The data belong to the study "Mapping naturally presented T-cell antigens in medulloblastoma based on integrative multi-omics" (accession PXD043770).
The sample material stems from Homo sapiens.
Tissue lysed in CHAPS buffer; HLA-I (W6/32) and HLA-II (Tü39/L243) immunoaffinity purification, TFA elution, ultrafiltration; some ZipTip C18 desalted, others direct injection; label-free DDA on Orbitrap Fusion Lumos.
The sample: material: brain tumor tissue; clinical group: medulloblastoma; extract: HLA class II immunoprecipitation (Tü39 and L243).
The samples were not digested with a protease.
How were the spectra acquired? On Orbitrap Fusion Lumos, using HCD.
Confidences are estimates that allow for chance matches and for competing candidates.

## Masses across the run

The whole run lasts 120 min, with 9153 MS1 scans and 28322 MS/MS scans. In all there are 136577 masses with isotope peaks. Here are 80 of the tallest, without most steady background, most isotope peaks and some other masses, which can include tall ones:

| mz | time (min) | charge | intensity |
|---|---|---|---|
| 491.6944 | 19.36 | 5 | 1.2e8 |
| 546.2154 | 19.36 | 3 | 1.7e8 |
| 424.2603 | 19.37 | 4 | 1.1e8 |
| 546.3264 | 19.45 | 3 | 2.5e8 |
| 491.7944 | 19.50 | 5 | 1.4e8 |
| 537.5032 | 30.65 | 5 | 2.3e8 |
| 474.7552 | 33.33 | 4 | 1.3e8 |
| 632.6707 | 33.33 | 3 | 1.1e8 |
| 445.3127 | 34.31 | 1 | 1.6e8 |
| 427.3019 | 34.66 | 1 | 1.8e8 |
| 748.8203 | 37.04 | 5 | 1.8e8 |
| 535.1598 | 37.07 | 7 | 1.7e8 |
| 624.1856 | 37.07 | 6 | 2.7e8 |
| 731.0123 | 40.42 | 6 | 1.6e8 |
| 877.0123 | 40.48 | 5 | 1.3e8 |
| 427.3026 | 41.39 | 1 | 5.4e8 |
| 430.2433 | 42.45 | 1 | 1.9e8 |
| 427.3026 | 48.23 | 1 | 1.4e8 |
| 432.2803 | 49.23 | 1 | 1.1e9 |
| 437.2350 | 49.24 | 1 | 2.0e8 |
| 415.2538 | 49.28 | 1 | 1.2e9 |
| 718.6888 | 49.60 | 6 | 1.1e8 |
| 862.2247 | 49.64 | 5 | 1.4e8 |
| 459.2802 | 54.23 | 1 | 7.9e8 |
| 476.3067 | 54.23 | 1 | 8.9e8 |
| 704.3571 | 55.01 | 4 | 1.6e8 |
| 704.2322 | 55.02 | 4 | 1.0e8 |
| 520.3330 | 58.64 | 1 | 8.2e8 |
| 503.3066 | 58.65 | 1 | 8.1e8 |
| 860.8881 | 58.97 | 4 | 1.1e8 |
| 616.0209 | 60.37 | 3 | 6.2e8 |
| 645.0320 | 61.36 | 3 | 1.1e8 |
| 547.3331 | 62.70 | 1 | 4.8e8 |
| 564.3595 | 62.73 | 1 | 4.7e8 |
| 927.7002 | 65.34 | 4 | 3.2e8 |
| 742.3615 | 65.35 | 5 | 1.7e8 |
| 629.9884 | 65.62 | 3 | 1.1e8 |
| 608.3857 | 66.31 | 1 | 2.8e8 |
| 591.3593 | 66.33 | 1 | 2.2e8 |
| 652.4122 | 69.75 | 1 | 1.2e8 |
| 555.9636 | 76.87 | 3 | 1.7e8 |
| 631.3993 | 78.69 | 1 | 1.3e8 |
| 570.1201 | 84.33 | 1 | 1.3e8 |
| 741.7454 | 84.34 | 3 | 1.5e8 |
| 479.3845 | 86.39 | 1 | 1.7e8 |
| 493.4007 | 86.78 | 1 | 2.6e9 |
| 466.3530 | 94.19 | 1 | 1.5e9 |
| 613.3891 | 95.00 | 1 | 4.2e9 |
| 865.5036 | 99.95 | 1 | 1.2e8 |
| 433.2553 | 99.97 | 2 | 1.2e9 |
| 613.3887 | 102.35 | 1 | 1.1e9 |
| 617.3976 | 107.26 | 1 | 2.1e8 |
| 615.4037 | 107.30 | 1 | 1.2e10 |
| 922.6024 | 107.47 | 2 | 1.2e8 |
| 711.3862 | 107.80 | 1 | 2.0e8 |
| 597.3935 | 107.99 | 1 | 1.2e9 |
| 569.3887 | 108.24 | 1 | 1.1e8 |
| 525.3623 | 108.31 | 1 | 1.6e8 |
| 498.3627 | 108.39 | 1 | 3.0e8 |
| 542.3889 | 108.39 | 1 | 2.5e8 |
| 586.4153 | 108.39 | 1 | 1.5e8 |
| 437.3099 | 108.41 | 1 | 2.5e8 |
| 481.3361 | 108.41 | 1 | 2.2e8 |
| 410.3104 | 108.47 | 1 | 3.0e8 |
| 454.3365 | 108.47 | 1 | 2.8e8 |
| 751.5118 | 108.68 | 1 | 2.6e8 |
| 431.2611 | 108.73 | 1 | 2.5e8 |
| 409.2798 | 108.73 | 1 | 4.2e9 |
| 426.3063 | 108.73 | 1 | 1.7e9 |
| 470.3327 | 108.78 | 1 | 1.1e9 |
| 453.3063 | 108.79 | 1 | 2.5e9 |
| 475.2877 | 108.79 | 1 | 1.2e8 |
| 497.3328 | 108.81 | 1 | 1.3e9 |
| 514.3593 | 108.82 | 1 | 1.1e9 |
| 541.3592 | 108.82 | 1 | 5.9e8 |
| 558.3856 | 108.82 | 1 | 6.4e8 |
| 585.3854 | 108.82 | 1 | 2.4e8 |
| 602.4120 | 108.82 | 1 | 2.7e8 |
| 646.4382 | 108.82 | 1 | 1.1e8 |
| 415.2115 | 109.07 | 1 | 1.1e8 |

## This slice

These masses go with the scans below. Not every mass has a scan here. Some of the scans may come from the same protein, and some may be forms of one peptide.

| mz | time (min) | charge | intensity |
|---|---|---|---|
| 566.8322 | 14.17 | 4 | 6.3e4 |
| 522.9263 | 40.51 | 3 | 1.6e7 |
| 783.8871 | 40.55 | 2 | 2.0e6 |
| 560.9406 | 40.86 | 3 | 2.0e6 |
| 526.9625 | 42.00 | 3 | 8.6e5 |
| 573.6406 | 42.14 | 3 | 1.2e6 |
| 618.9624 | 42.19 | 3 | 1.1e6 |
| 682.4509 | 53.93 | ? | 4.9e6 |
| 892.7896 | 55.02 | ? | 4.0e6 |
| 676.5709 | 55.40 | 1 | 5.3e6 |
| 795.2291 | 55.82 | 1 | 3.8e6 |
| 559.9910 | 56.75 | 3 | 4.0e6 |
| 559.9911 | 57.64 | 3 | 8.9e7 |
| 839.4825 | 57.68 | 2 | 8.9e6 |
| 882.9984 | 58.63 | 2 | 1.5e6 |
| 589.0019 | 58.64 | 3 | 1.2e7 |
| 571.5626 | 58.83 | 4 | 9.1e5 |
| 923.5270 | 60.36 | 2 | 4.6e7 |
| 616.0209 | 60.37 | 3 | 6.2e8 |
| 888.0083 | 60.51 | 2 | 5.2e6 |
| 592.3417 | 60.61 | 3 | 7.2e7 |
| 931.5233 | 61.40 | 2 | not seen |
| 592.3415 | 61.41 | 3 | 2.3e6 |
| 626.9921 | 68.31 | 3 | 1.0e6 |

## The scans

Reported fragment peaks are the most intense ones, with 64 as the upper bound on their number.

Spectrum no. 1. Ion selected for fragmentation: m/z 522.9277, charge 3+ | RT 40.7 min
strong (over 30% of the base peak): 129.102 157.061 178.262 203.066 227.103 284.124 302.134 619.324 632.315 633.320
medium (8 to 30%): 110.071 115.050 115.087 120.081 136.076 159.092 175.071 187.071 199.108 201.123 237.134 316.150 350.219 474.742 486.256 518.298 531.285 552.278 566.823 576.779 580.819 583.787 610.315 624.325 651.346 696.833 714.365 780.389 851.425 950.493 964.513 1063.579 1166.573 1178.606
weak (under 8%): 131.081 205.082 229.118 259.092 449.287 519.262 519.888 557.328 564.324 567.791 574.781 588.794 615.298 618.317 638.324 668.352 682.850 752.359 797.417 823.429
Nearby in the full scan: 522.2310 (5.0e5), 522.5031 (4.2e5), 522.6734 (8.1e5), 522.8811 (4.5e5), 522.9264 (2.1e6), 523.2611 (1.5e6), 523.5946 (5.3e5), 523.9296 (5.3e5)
Assigned peaks: y2 at 205.082, y3 at 302.134, y10²⁺ at 576.779, y12²⁺ at 682.850, b2 at 203.066, b3 at 316.150, b5 at 552.278, b6 at 651.346, b7 at 780.389, b9²⁺ at 519.262, b10 at 1166.573, b10²⁺ at 583.787, b11²⁺ at 633.320, y2-H2O at 187.071, y3-H2O at 284.124, b10-H2O²⁺ at 574.781, a2 at 175.071, int(PE-CO) at 199.108, int(DI-CO) at 201.123, int(PE) at 227.103, int(DI) at 229.118, int(VH) at 237.134, int(EE) at 259.092, int(IVH) at 350.219, int(IVHV) at 449.287, int(VEKE) at 486.256, imm. H at 110.071
Proposed peptide: SDIVHVEKEEVPEG
Reliability: 99%
Also possible: n/a
Protein: Bcl-2-like protein 13 (BCL2L13, Q9BXK5)

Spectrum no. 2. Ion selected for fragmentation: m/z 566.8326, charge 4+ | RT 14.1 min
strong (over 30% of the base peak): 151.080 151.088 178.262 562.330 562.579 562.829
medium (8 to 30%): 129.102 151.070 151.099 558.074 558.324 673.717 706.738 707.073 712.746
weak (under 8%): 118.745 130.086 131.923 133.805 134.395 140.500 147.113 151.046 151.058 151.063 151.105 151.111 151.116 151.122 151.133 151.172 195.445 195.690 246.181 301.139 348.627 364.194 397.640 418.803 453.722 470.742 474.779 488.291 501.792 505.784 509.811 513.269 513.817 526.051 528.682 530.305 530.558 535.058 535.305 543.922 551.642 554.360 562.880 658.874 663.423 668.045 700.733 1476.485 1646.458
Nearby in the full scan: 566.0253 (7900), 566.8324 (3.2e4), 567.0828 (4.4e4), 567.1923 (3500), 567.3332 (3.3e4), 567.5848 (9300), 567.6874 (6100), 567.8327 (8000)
Assigned peaks: none
Proposed peptide: no peptide assigned

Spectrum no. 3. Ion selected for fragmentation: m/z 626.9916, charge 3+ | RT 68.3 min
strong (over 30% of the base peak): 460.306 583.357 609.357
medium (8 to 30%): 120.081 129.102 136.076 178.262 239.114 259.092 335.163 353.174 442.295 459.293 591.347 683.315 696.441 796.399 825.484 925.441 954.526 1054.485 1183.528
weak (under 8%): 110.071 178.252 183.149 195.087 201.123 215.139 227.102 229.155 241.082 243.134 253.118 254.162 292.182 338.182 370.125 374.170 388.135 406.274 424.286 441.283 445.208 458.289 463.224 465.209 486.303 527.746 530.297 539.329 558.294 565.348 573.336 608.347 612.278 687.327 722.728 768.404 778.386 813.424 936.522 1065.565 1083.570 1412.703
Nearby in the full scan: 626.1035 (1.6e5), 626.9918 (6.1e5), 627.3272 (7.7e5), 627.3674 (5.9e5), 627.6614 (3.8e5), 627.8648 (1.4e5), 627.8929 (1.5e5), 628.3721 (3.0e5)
Assigned peaks: y2 at 229.155, y4 at 486.303, y5 at 583.357, y5²⁺ at 292.182, y6 at 696.441, y7 at 825.484, y8 at 954.526, y9 at 1083.570, b2 at 239.114, b4 at 465.209, b5 at 612.278, b6 at 683.315, b7 at 796.399, b8 at 925.441, b8²⁺ at 463.224, b9 at 1054.485, b9²⁺ at 527.746, b10 at 1183.528, y5-H2O at 565.348, y8-H2O at 936.522, y9-H2O at 1065.565, b7-H2O at 778.386, a7 at 768.404, int(IE-CO) at 215.139, int(PE) at 227.102, int(EE-H2O) at 241.082, int(IE) at 243.134, int(PR) at 254.162, int(EE) at 259.092, int(EEE-H2O) at 370.125, int(PEF) at 374.170, int(EEE) at 388.135, int(PEFA) at 445.208, int(PEFAI) at 558.294, imm. H at 110.071, imm. F at 120.081
Proposed peptide: THPEFAIEEELPRTPL
Reliability: 99%
Also possible: n/a
Protein: Plasma membrane calcium-transporting ATPase 4 (ATP2B4, P23634)

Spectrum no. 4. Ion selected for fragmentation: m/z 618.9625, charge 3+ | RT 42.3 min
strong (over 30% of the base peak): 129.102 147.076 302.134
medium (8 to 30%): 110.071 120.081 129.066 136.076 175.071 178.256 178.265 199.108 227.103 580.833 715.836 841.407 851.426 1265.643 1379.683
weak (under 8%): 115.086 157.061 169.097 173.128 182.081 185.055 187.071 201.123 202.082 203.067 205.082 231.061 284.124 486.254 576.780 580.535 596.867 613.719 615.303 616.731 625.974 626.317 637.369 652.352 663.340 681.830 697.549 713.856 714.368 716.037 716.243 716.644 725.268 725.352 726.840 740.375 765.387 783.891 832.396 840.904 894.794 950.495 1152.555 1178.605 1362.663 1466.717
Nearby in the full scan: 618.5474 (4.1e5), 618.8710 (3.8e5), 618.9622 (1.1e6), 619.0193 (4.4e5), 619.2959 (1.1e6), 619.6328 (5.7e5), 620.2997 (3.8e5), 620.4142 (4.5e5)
Relative to scan 1, the neutral mass is about 288.10 Da heavier. The peaks in common include that scan's y2, y3 and y10²⁺.
Assigned peaks: y2 at 205.082, y3 at 302.134, y10 at 1152.555, y10²⁺ at 576.780, y11²⁺ at 626.317, y13²⁺ at 740.375, y14²⁺ at 783.891, y15²⁺ at 840.904, b2 at 175.071, y2-H2O at 187.071, y3-H2O at 284.124, y15-NH3²⁺ at 832.396, b2-H2O at 157.061, a2 at 147.076, int(VEKE) at 486.254, imm. H at 110.071, y15²⁺ 13C at 841.407
Proposed peptide: SSNSDIVHVEKEEVPEG
Reliability: 90%
Also possible: n/a
Protein: Bcl-2-like protein 13 (BCL2L13, Q9BXK5)

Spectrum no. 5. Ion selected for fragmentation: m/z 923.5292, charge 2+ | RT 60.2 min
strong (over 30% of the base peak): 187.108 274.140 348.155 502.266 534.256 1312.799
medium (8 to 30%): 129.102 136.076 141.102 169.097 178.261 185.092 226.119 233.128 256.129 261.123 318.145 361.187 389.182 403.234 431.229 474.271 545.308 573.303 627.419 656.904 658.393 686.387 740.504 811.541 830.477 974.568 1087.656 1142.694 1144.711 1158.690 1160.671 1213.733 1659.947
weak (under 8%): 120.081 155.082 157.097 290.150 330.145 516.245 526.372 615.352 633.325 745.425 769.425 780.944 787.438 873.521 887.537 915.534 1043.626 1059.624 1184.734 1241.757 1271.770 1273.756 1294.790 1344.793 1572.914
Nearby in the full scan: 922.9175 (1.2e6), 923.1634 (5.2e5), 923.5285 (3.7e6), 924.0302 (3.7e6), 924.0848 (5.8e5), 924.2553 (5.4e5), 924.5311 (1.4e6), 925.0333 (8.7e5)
Assigned peaks: y2 at 187.108, y3 at 274.140, y5 at 534.256, y6 at 633.325, y10 at 1059.624, y11 at 1160.671, y12 at 1273.756, y13 at 1344.793, b2 at 169.097, b3 at 226.119, b4 at 389.182, b5 at 502.266, b6 at 573.303, b7 at 686.387, b8 at 787.438, b9 at 915.534, b10 at 1043.626, b11 at 1142.694, b12 at 1213.733, b13 at 1312.799, b13²⁺ at 656.904, b15 at 1572.914, b16 at 1659.947, b16²⁺ at 830.477, y3-H2O at 256.129, y5-H2O at 516.245, b8-H2O at 769.425, b13-H2O at 1294.790, a2 at 141.102, a4 at 361.187, a5 at 474.271, a6 at 545.308, a7 at 658.393, a9 at 887.537, int(PG) at 155.082, int(SP-CO) at 157.097, int(SP) at 185.092, int(PY-CO) at 233.128, int(PY) at 261.123, int(PGY) at 318.145, int(PYS-H2O) at 330.145, int(PYS) at 348.155, int(PGYL) at 431.229, int(PGYLAI) at 615.352, imm. Y at 136.076
Proposed peptide: APGYLAITKKVAVPYSPA
Reliability: 99%
Also possible: n/a
Protein: Carboxypeptidase E (CPE, P16870)

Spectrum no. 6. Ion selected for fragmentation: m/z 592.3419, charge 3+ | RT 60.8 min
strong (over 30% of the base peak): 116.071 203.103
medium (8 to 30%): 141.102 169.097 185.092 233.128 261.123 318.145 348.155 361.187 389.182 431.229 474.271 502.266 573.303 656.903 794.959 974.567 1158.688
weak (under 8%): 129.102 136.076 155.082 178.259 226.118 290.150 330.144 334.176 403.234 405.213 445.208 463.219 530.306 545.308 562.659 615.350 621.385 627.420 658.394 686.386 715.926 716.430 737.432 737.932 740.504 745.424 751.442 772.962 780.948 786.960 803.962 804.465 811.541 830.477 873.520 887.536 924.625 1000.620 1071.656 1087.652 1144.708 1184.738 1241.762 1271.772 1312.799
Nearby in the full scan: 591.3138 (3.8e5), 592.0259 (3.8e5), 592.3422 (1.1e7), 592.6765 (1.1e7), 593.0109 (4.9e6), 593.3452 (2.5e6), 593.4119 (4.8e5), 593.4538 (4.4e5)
Relative to scan 5, the neutral mass is about 71.04 Da lighter. Shared peaks include scan 5's b3, b4, b5, b6, b7, b13, b13²⁺ and b16²⁺. Shifted by that mass: scan 5's y2 to 116.071 (y1 here), y3 to 203.103 (y2 here), y5 to 463.219 (y4 here).
Assigned peaks: y1 at 116.071, y2 at 203.103, y4 at 463.219, y15²⁺ at 803.962, b2 at 169.097, b3 at 226.118, b4 at 389.182, b5 at 502.266, b6 at 573.303, b7 at 686.386, b13 at 1312.799, b13²⁺ at 656.903, b15²⁺ at 786.960, b16²⁺ at 830.477, y2-H2O at 185.092, y3-H2O at 348.155, y4-H2O at 445.208, y15-H2O²⁺ at 794.959, a2 at 141.102, a4 at 361.187, a5 at 474.271, a6 at 545.308, a7 at 658.394, int(PG) at 155.082, int(PY-CO) at 233.128, int(PY) at 261.123, int(PGY) at 318.145, int(GYL) at 334.176, int(GYLA) at 405.213, int(PGYL) at 431.229, int(PGYLAI) at 615.350, imm. Y at 136.076, y15²⁺ 13C at 804.465
Proposed peptide: APGYLAITKKVAVPYSP
Reliability: 98%
Also possible: n/a
Protein: Carboxypeptidase E (CPE, P16870)

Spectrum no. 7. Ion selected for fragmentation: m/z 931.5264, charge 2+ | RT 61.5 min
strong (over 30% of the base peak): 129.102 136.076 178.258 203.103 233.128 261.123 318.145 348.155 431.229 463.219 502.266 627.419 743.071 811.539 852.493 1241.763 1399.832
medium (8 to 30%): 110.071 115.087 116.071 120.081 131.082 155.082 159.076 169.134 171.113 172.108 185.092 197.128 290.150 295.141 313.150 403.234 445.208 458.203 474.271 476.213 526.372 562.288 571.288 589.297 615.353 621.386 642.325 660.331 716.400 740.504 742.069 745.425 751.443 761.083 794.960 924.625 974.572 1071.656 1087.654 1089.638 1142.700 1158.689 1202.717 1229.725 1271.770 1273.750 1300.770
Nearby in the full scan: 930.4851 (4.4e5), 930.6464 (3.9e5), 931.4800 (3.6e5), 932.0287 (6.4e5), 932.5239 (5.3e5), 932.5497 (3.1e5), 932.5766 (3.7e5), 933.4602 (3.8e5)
Relative to scan 6, the neutral mass is about 87.03 Da heavier. Recurring here: scan 6's y1, y2 and y4. Shifted by that mass: scan 6's b3 to 313.150 (b4 here), b4 to 476.213 (b5 here), b5 to 589.297 (b6 here), b6 to 660.331 (b7 here), b13 to 1399.832 (b14 here).
Assigned peaks: y1 at 116.071, y2 at 203.103, y4 at 463.219, y5 at 562.288, y10 at 1089.638, y11 at 1202.717, y12 at 1273.750, y16²⁺ at 852.493, b2 at 159.076, b4 at 313.150, b5 at 476.213, b6 at 589.297, b7 at 660.331, b12 at 1229.725, b13 at 1300.770, b14 at 1399.832, y2-H2O at 185.092, y3-H2O at 348.155, y4-H2O at 445.208, y15-H2O²⁺ at 794.960, b4-H2O at 295.141, b5-H2O at 458.203, b6-H2O at 571.288, b7-H2O at 642.325, a2 at 131.082, int(PG) at 155.082, int(VP-CO) at 169.134, int(VA) at 171.113, int(VP) at 197.128, int(PY-CO) at 233.128, int(PY) at 261.123, int(PGY) at 318.145, int(PGYL) at 431.229, int(PGYLA) at 502.266, int(PGYLAI) at 615.353, imm. Y at 136.076
Proposed peptide: SAPGYLAITKKVAVPYSP
Reliability: 99%
Also possible: n/a
Protein: Carboxypeptidase E (CPE, P16870)

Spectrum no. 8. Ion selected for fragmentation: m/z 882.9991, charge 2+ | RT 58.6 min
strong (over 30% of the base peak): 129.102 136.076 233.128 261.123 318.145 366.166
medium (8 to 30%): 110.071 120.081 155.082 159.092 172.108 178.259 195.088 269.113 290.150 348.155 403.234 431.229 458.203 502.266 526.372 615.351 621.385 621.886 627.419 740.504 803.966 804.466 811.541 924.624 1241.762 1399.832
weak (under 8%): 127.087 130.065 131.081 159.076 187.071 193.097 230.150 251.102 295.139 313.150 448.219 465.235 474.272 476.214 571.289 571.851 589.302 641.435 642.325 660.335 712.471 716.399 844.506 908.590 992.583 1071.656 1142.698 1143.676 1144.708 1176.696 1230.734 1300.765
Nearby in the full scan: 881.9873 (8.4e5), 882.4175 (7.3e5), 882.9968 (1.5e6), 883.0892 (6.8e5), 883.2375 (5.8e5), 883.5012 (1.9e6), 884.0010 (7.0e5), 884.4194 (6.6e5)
Against scan 7, this peptide measures about 97.05 Da lighter. Recurring here: scan 7's b2, b4, b5, b6, b7, b13 and b14. Shifted by that mass, divided by the ion's charge: that scan's y4 to 366.166 (y3 here), y5 to 465.235 (y4 here), y10 to 992.583 (y9 here), y12 to 1176.696 (y11 here), y16²⁺ to 803.966 (y15²⁺ here).
Assigned peaks: y2 at 269.113, y3 at 366.166, y4 at 465.235, y9 at 992.583, y11 at 1176.696, y15²⁺ at 803.966, b2 at 159.076, b4 at 313.150, b5 at 476.214, b6 at 589.302, b7 at 660.335, b13 at 1300.765, b14 at 1399.832, y2-H2O at 251.102, y3-H2O at 348.155, b4-H2O at 295.139, b5-H2O at 458.203, b6-H2O at 571.289, b7-H2O at 642.325, a2 at 131.081, a5 at 448.219, int(PGY) at 318.145, int(PGYL) at 431.229, int(PGYLA) at 502.266, int(PGYLAI) at 615.351, imm. Y at 136.076, y15²⁺ 13C at 804.466
Proposed peptide: SAPGYLAITKKVAVPYS
Reliability: 99%
Also possible: n/a
Protein: Carboxypeptidase E (CPE, P16870)

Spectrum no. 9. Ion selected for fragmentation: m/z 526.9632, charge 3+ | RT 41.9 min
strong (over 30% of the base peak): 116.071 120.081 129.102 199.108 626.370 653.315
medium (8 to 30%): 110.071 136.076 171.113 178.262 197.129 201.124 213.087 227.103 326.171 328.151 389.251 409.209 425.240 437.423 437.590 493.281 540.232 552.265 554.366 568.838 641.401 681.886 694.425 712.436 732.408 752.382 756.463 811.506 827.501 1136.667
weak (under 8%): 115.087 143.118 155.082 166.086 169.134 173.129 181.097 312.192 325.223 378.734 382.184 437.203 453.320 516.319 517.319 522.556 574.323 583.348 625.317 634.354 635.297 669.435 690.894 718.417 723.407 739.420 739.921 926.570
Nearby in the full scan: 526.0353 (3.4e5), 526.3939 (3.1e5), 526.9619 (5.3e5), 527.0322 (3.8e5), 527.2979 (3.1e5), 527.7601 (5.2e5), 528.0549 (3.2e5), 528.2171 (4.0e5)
Assigned peaks: y1 at 116.071, y3 at 312.192, y6 at 669.435, y7 at 756.463, y7²⁺ at 378.734, y8 at 827.501, y9 at 926.570, y12²⁺ at 626.370, y13²⁺ at 690.894, y14²⁺ at 739.420, y14³⁺ at 493.281, b2 at 199.108, b3 at 328.151, b5 at 540.232, b6 at 653.315, b7 at 752.382, b12²⁺ at 634.354, b14²⁺ at 732.408, y2-H2O at 197.129, y11-H2O at 1136.667, y11-H2O²⁺ at 568.838, y13-H2O²⁺ at 681.886, b2-H2O at 181.097, b14-H2O²⁺ at 723.407, a2 at 171.113, a6 at 625.317, int(PD) at 213.087, int(PE) at 227.103, int(KPV) at 325.223, int(PDI) at 326.171, int(PDIV) at 425.240, int(KKPV) at 453.320, int(PEPDI) at 552.265, y14²⁺ 13C at 739.921
Proposed peptide: TPEPDIVASTKKPVP
Reliability: 99%
Also possible: n/a
Protein: WD repeat-containing protein 44 (WDR44, Q5JSH3)

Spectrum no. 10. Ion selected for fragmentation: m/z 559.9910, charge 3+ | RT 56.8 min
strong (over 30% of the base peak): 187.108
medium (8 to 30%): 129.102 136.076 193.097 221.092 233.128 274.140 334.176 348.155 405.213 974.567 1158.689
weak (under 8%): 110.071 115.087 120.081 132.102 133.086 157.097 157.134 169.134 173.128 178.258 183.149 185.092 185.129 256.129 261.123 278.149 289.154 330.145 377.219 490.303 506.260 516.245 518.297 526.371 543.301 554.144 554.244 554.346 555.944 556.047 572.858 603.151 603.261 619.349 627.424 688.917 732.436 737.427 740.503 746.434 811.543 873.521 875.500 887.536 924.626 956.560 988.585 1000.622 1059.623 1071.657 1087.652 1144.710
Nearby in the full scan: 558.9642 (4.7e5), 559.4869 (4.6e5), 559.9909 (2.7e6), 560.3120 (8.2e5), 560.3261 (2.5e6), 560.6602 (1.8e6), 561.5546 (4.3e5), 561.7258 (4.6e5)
Compared with scan 5, the neutral mass is about 168.09 Da lighter. Shared peaks include scan 5's y2, y3 and y10. Moved by the same mass: that scan's b4 to 221.092 (b2 here), b5 to 334.176 (b3 here), b6 to 405.213 (b4 here), b7 to 518.297 (b5 here), b8 to 619.349 (b6 here).
Assigned peaks: y2 at 187.108, y3 at 274.140, y10 at 1059.623, b2 at 221.092, b3 at 334.176, b4 at 405.213, b5 at 518.297, b6 at 619.349, b11 at 1144.710, b11²⁺ at 572.858, b14²⁺ at 746.434, y3-H2O at 256.129, y5-H2O at 516.245, b14-H2O²⁺ at 737.427, a2 at 193.097, a4 at 377.219, a5 at 490.303, int(SP-CO) at 157.097, int(LA-CO) at 157.134, int(SP) at 185.092, int(LA) at 185.129, int(PY-CO) at 233.128, int(PY) at 261.123, int(PYS-H2O) at 330.145, int(PYS) at 348.155, imm. Y at 136.076
Proposed peptide: GYLAITKKVAVPYSPA
Reliability: 99%
Also possible: n/a
Protein: Carboxypeptidase E (CPE, P16870)

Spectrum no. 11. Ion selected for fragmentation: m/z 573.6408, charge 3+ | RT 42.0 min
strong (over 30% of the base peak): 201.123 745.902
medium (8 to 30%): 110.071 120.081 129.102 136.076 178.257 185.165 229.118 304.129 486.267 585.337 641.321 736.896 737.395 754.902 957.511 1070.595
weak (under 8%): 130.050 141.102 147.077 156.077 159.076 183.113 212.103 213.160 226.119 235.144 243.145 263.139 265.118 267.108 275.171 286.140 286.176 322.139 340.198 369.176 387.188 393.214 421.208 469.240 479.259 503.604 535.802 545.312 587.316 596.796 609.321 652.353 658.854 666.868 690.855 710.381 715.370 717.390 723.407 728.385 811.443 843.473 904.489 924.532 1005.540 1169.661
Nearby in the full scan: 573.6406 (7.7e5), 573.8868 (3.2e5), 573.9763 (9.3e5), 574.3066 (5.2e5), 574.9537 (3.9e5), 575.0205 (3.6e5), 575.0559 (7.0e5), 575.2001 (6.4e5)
Assigned peaks: y1 at 147.077, y2 at 275.171, y4 at 486.267, y5 at 587.316, y6 at 715.370, y7 at 843.473, y8 at 957.511, y8²⁺ at 479.259, y9 at 1070.595, y9²⁺ at 535.802, y10 at 1169.661, y10²⁺ at 585.337, y11²⁺ at 666.868, y12²⁺ at 717.390, y13²⁺ at 745.902, b2 at 229.118, b3 at 286.140, b4 at 387.188, y1-NH3 at 130.050, y4-NH3 at 469.240, y13-H2O²⁺ at 736.896, y13-NH3²⁺ at 737.395, b4-H2O at 369.176, a2 at 201.123, int(GT) at 159.076, int(VI-CO) at 185.165, int(PN) at 212.103, int(VI) at 213.160, int(YV-CO) at 235.144, int(NK) at 243.145, int(YV) at 263.139, int(TY) at 265.118, int(GTY-H2O) at 304.129, int(GTY) at 322.139, int(PNK) at 340.198, int(GTYV) at 421.208, imm. Y at 136.076
Proposed peptide: DLGTYVINKQTPNKQ
Reliability: 99%
Also possible: n/a
Protein: Frataxin, mitochondrial (FXN, Q16595)

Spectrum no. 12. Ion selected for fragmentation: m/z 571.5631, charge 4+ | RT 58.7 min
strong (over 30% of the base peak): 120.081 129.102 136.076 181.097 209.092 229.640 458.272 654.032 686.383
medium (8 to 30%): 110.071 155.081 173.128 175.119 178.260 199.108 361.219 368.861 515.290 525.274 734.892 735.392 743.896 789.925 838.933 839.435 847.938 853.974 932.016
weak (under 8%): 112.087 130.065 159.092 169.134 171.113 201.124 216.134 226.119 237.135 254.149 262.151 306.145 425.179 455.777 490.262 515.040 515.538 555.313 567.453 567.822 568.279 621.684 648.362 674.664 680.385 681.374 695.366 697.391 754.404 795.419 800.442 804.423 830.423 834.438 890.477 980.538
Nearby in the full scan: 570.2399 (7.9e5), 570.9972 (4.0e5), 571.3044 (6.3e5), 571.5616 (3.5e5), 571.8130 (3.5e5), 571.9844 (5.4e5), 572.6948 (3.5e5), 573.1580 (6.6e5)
Assigned peaks: y1 at 175.119, y2 at 262.151, y3 at 361.219, y4 at 458.272, y4²⁺ at 229.640, y12²⁺ at 697.391, y13²⁺ at 754.404, y14²⁺ at 789.925, y15²⁺ at 853.974, y17²⁺ at 932.016, y17³⁺ at 621.684, y18²⁺ at 980.538, y18³⁺ at 654.032, y19³⁺ at 686.383, y19⁴⁺ at 515.040, b9 at 890.477, b2-H2O at 209.092, b3-H2O at 306.145, b15-H2O²⁺ at 804.423, b16-H2O²⁺ at 847.938, a2 at 199.108, int(PG) at 155.081, int(SI-CO) at 173.128, int(SI) at 201.124, int(PGV) at 254.149, imm. R-NH3 at 112.087, imm. F at 120.081, y19⁴⁺ 13C at 515.290, y19⁴⁺ 13C2 at 515.538
Proposed peptide: EPPPGVKANMLRTFSSIPVSR
Reliability: 99%
Also possible: n/a
Protein: Cytoplasmic dynein 1 heavy chain 1 (DYNC1H1, Q14204)

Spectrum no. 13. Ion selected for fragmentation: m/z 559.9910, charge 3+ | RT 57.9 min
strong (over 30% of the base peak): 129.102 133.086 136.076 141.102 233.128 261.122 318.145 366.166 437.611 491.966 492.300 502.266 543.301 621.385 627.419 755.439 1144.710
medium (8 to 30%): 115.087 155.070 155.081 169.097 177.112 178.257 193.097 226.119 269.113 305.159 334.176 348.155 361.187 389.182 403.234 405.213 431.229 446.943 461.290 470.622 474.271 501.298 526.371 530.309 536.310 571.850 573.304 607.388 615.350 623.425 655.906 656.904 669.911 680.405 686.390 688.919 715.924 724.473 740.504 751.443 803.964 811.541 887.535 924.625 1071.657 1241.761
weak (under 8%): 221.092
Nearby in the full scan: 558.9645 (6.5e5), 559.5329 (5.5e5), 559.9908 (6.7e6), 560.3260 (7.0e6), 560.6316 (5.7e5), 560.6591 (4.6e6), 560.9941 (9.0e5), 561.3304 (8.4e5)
Against scan 8, this peptide measures about 87.03 Da lighter. Recurring here: scan 8's y2, y3 and y15²⁺. Shifted by that mass: that scan's b4 to 226.119 (b3 here), b5 to 389.182 (b4 here), b6 to 502.266 (b5 here), b7 to 573.304 (b6 here).
Assigned peaks: y2 at 269.113, y3 at 366.166, y14²⁺ at 755.439, y15²⁺ at 803.964, y15³⁺ at 536.310, b2 at 169.097, b3 at 226.119, b4 at 389.182, b5 at 502.266, b6 at 573.304, b7 at 686.390, b11²⁺ at 571.850, b13²⁺ at 656.904, y3-H2O at 348.155, a2 at 141.102, a4 at 361.187, a5 at 474.271, int(PGY) at 318.145, int(GYL) at 334.176, int(GYLA) at 405.213, int(PGYL) at 431.229, int(PGYLAI) at 615.350, imm. Y at 136.076
Proposed peptide: APGYLAITKKVAVPYS
Reliability: 95%
Also possible: n/a
Protein: Carboxypeptidase E (CPE, P16870)

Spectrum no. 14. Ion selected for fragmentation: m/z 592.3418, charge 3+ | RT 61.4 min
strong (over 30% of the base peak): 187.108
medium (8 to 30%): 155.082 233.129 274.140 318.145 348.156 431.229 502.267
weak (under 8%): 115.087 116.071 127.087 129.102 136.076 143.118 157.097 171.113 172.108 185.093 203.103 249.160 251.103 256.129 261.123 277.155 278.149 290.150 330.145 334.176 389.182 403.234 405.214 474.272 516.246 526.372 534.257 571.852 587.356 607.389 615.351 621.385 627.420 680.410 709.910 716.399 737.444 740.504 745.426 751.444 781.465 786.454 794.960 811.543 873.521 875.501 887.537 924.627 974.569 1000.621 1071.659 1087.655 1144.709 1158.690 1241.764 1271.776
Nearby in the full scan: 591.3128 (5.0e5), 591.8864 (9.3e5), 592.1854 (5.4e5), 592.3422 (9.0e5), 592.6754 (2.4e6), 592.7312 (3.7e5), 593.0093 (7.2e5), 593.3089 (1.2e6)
Compared with scan 5, the neutral mass is about 71.04 Da lighter. Recurring here: scan 5's y2, y3 and y5. Moved by the same mass: scan 5's b3 to 155.082 (b2 here), b4 to 318.145 (b3 here), b5 to 431.229 (b4 here), b6 to 502.267 (b5 here), b7 to 615.351 (b6 here).
Assigned peaks: y2 at 187.108, y3 at 274.140, y5 at 534.257, b2 at 155.082, b3 at 318.145, b4 at 431.229, b5 at 502.267, b6 at 615.351, b7 at 716.399, b10 at 1071.659, b11²⁺ at 571.852, b12 at 1241.764, b12²⁺ at 621.385, b14²⁺ at 751.444, b15²⁺ at 794.960, y3-H2O at 256.129, y5-H2O at 516.246, b15-NH3²⁺ at 786.454, a2 at 127.087, a3 at 290.150, a4 at 403.234, a5 at 474.272, a6 at 587.356, int(VA-CO) at 143.118, int(SP-CO) at 157.097, int(VA) at 171.113, int(SP) at 185.093, int(PY-CO) at 233.129, int(YL-CO) at 249.160, int(YS) at 251.103, int(PY) at 261.123, int(YL) at 277.155, int(PYS-H2O) at 330.145, int(GYL) at 334.176, int(PYS) at 348.156, int(GYLA) at 405.214, imm. Y at 136.076
Proposed peptide: PGYLAITKKVAVPYSPA
Reliability: 99%
Also possible: n/a
Protein: Carboxypeptidase E (CPE, P16870)

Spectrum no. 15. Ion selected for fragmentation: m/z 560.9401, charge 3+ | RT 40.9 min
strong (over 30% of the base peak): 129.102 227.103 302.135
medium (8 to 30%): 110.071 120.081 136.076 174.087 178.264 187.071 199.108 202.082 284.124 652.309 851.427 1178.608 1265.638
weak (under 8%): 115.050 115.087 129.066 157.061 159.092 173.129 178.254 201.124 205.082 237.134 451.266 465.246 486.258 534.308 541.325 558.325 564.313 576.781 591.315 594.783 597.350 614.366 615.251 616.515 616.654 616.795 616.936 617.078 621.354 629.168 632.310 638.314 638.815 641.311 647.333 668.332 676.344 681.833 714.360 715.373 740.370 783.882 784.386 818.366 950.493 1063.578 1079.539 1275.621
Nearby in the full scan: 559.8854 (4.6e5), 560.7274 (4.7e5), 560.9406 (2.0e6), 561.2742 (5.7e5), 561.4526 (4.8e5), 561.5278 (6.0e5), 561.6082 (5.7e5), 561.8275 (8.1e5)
Compared with scan 1, this peptide measures about 114.04 Da heavier. The peaks in common include that scan's y2, y3 and y10²⁺.
Assigned peaks: y2 at 205.082, y3 at 302.135, y10²⁺ at 576.781, y13²⁺ at 740.370, y14²⁺ at 783.882, b2 at 202.082, y2-H2O at 187.071, y3-H2O at 284.124, b12-NH3²⁺ at 681.833, a2 at 174.087, int(DIVH) at 465.246, int(VEKE) at 486.258, imm. H at 110.071, y14²⁺ 13C at 784.386
Proposed peptide: NSDIVHVEKEEVPEG
Reliability: 90%
Also possible: n/a
Protein: Bcl-2-like protein 13 (BCL2L13, Q9BXK5)

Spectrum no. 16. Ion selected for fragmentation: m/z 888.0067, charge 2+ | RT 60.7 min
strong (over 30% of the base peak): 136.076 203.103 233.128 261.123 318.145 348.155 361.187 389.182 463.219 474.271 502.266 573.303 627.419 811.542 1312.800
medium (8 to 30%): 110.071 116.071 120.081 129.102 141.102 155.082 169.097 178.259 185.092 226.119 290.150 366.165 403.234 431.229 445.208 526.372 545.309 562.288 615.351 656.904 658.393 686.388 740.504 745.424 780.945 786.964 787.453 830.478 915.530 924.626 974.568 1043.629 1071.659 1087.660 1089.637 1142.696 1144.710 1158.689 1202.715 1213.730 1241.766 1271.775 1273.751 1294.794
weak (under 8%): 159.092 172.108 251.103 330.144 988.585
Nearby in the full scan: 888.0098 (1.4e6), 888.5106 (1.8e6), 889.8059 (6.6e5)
Same neutral mass as scan 6, at another charge and at about the same time. Recurring here: scan 6's b7, b13, b13²⁺, b15²⁺, b16²⁺, y1, y2 and y4.
Assigned peaks: y1 at 116.071, y2 at 203.103, y3 at 366.165, y4 at 463.219, y5 at 562.288, y9 at 988.585, y10 at 1089.637, y11 at 1202.715, y12 at 1273.751, b2 at 169.097, b3 at 226.119, b4 at 389.182, b5 at 502.266, b6 at 573.303, b7 at 686.388, b9 at 915.530, b10 at 1043.629, b11 at 1142.696, b12 at 1213.730, b13 at 1312.800, b13²⁺ at 656.904, b15²⁺ at 786.964, b16²⁺ at 830.478, y2-H2O at 185.092, y3-H2O at 348.155, y4-H2O at 445.208, b13-H2O at 1294.794, a2 at 141.102, a4 at 361.187, a5 at 474.271, a6 at 545.309, a7 at 658.393, int(PG) at 155.082, int(PY-CO) at 233.128, int(YS) at 251.103, int(PY) at 261.123, int(PGY) at 318.145, int(PGYL) at 431.229, int(PGYLAI) at 615.351, imm. Y at 136.076
Proposed peptide: APGYLAITKKVAVPYSP
Reliability: 99%
Also possible: n/a
Protein: Carboxypeptidase E (CPE, P16870)

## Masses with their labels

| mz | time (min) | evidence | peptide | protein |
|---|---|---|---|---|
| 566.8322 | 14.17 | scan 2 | not assigned | - |
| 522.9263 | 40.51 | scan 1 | SDIVHVEKEEVPEG | BCL2L13 |
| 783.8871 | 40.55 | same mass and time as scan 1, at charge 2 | SDIVHVEKEEVPEG | BCL2L13 |
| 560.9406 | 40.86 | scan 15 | NSDIVHVEKEEVPEG | BCL2L13 |
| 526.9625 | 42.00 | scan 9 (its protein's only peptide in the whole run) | TPEPDIVASTKKPVP | WDR44 (rests on one peptide) |
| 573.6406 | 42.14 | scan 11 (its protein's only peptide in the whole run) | DLGTYVINKQTPNKQ | FXN (rests on one peptide) |
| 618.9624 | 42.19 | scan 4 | SSNSDIVHVEKEEVPEG | BCL2L13 |
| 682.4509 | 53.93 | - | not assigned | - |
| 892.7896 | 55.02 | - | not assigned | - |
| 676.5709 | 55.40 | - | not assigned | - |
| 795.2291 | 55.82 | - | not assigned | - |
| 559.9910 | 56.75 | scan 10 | GYLAITKKVAVPYSPA | CPE |
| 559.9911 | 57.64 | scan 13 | APGYLAITKKVAVPYS | CPE |
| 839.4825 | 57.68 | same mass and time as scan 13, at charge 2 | APGYLAITKKVAVPYS | CPE |
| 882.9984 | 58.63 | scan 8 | SAPGYLAITKKVAVPYS | CPE |
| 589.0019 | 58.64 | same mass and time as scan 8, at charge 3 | SAPGYLAITKKVAVPYS | CPE |
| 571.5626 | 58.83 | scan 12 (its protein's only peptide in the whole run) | EPPPGVKANMLRTFSSIPVSR | DYNC1H1 (rests on one peptide) |
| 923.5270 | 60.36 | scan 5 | APGYLAITKKVAVPYSPA | CPE |
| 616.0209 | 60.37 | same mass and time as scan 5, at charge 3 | APGYLAITKKVAVPYSPA | CPE |
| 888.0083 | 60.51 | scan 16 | APGYLAITKKVAVPYSP | CPE |
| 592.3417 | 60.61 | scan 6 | APGYLAITKKVAVPYSP | CPE |
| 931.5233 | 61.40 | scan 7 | SAPGYLAITKKVAVPYSP | CPE |
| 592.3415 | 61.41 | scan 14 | PGYLAITKKVAVPYSPA | CPE |
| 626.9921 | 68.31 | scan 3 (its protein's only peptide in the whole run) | THPEFAIEEELPRTPL | ATP2B4 (rests on one peptide) |

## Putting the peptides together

- Scans 1, 4 and 15: 3 peptides of Bcl-2-like protein 13 (BCL2L13, Q9BXK5). These scans cover residues 302-318 of its 485 residues.
- Scans 5, 6, 7, 8, 10, 13, 14 and 16: 7 peptides of Carboxypeptidase E (CPE, P16870). These scans cover residues 424-442 of its 476 residues.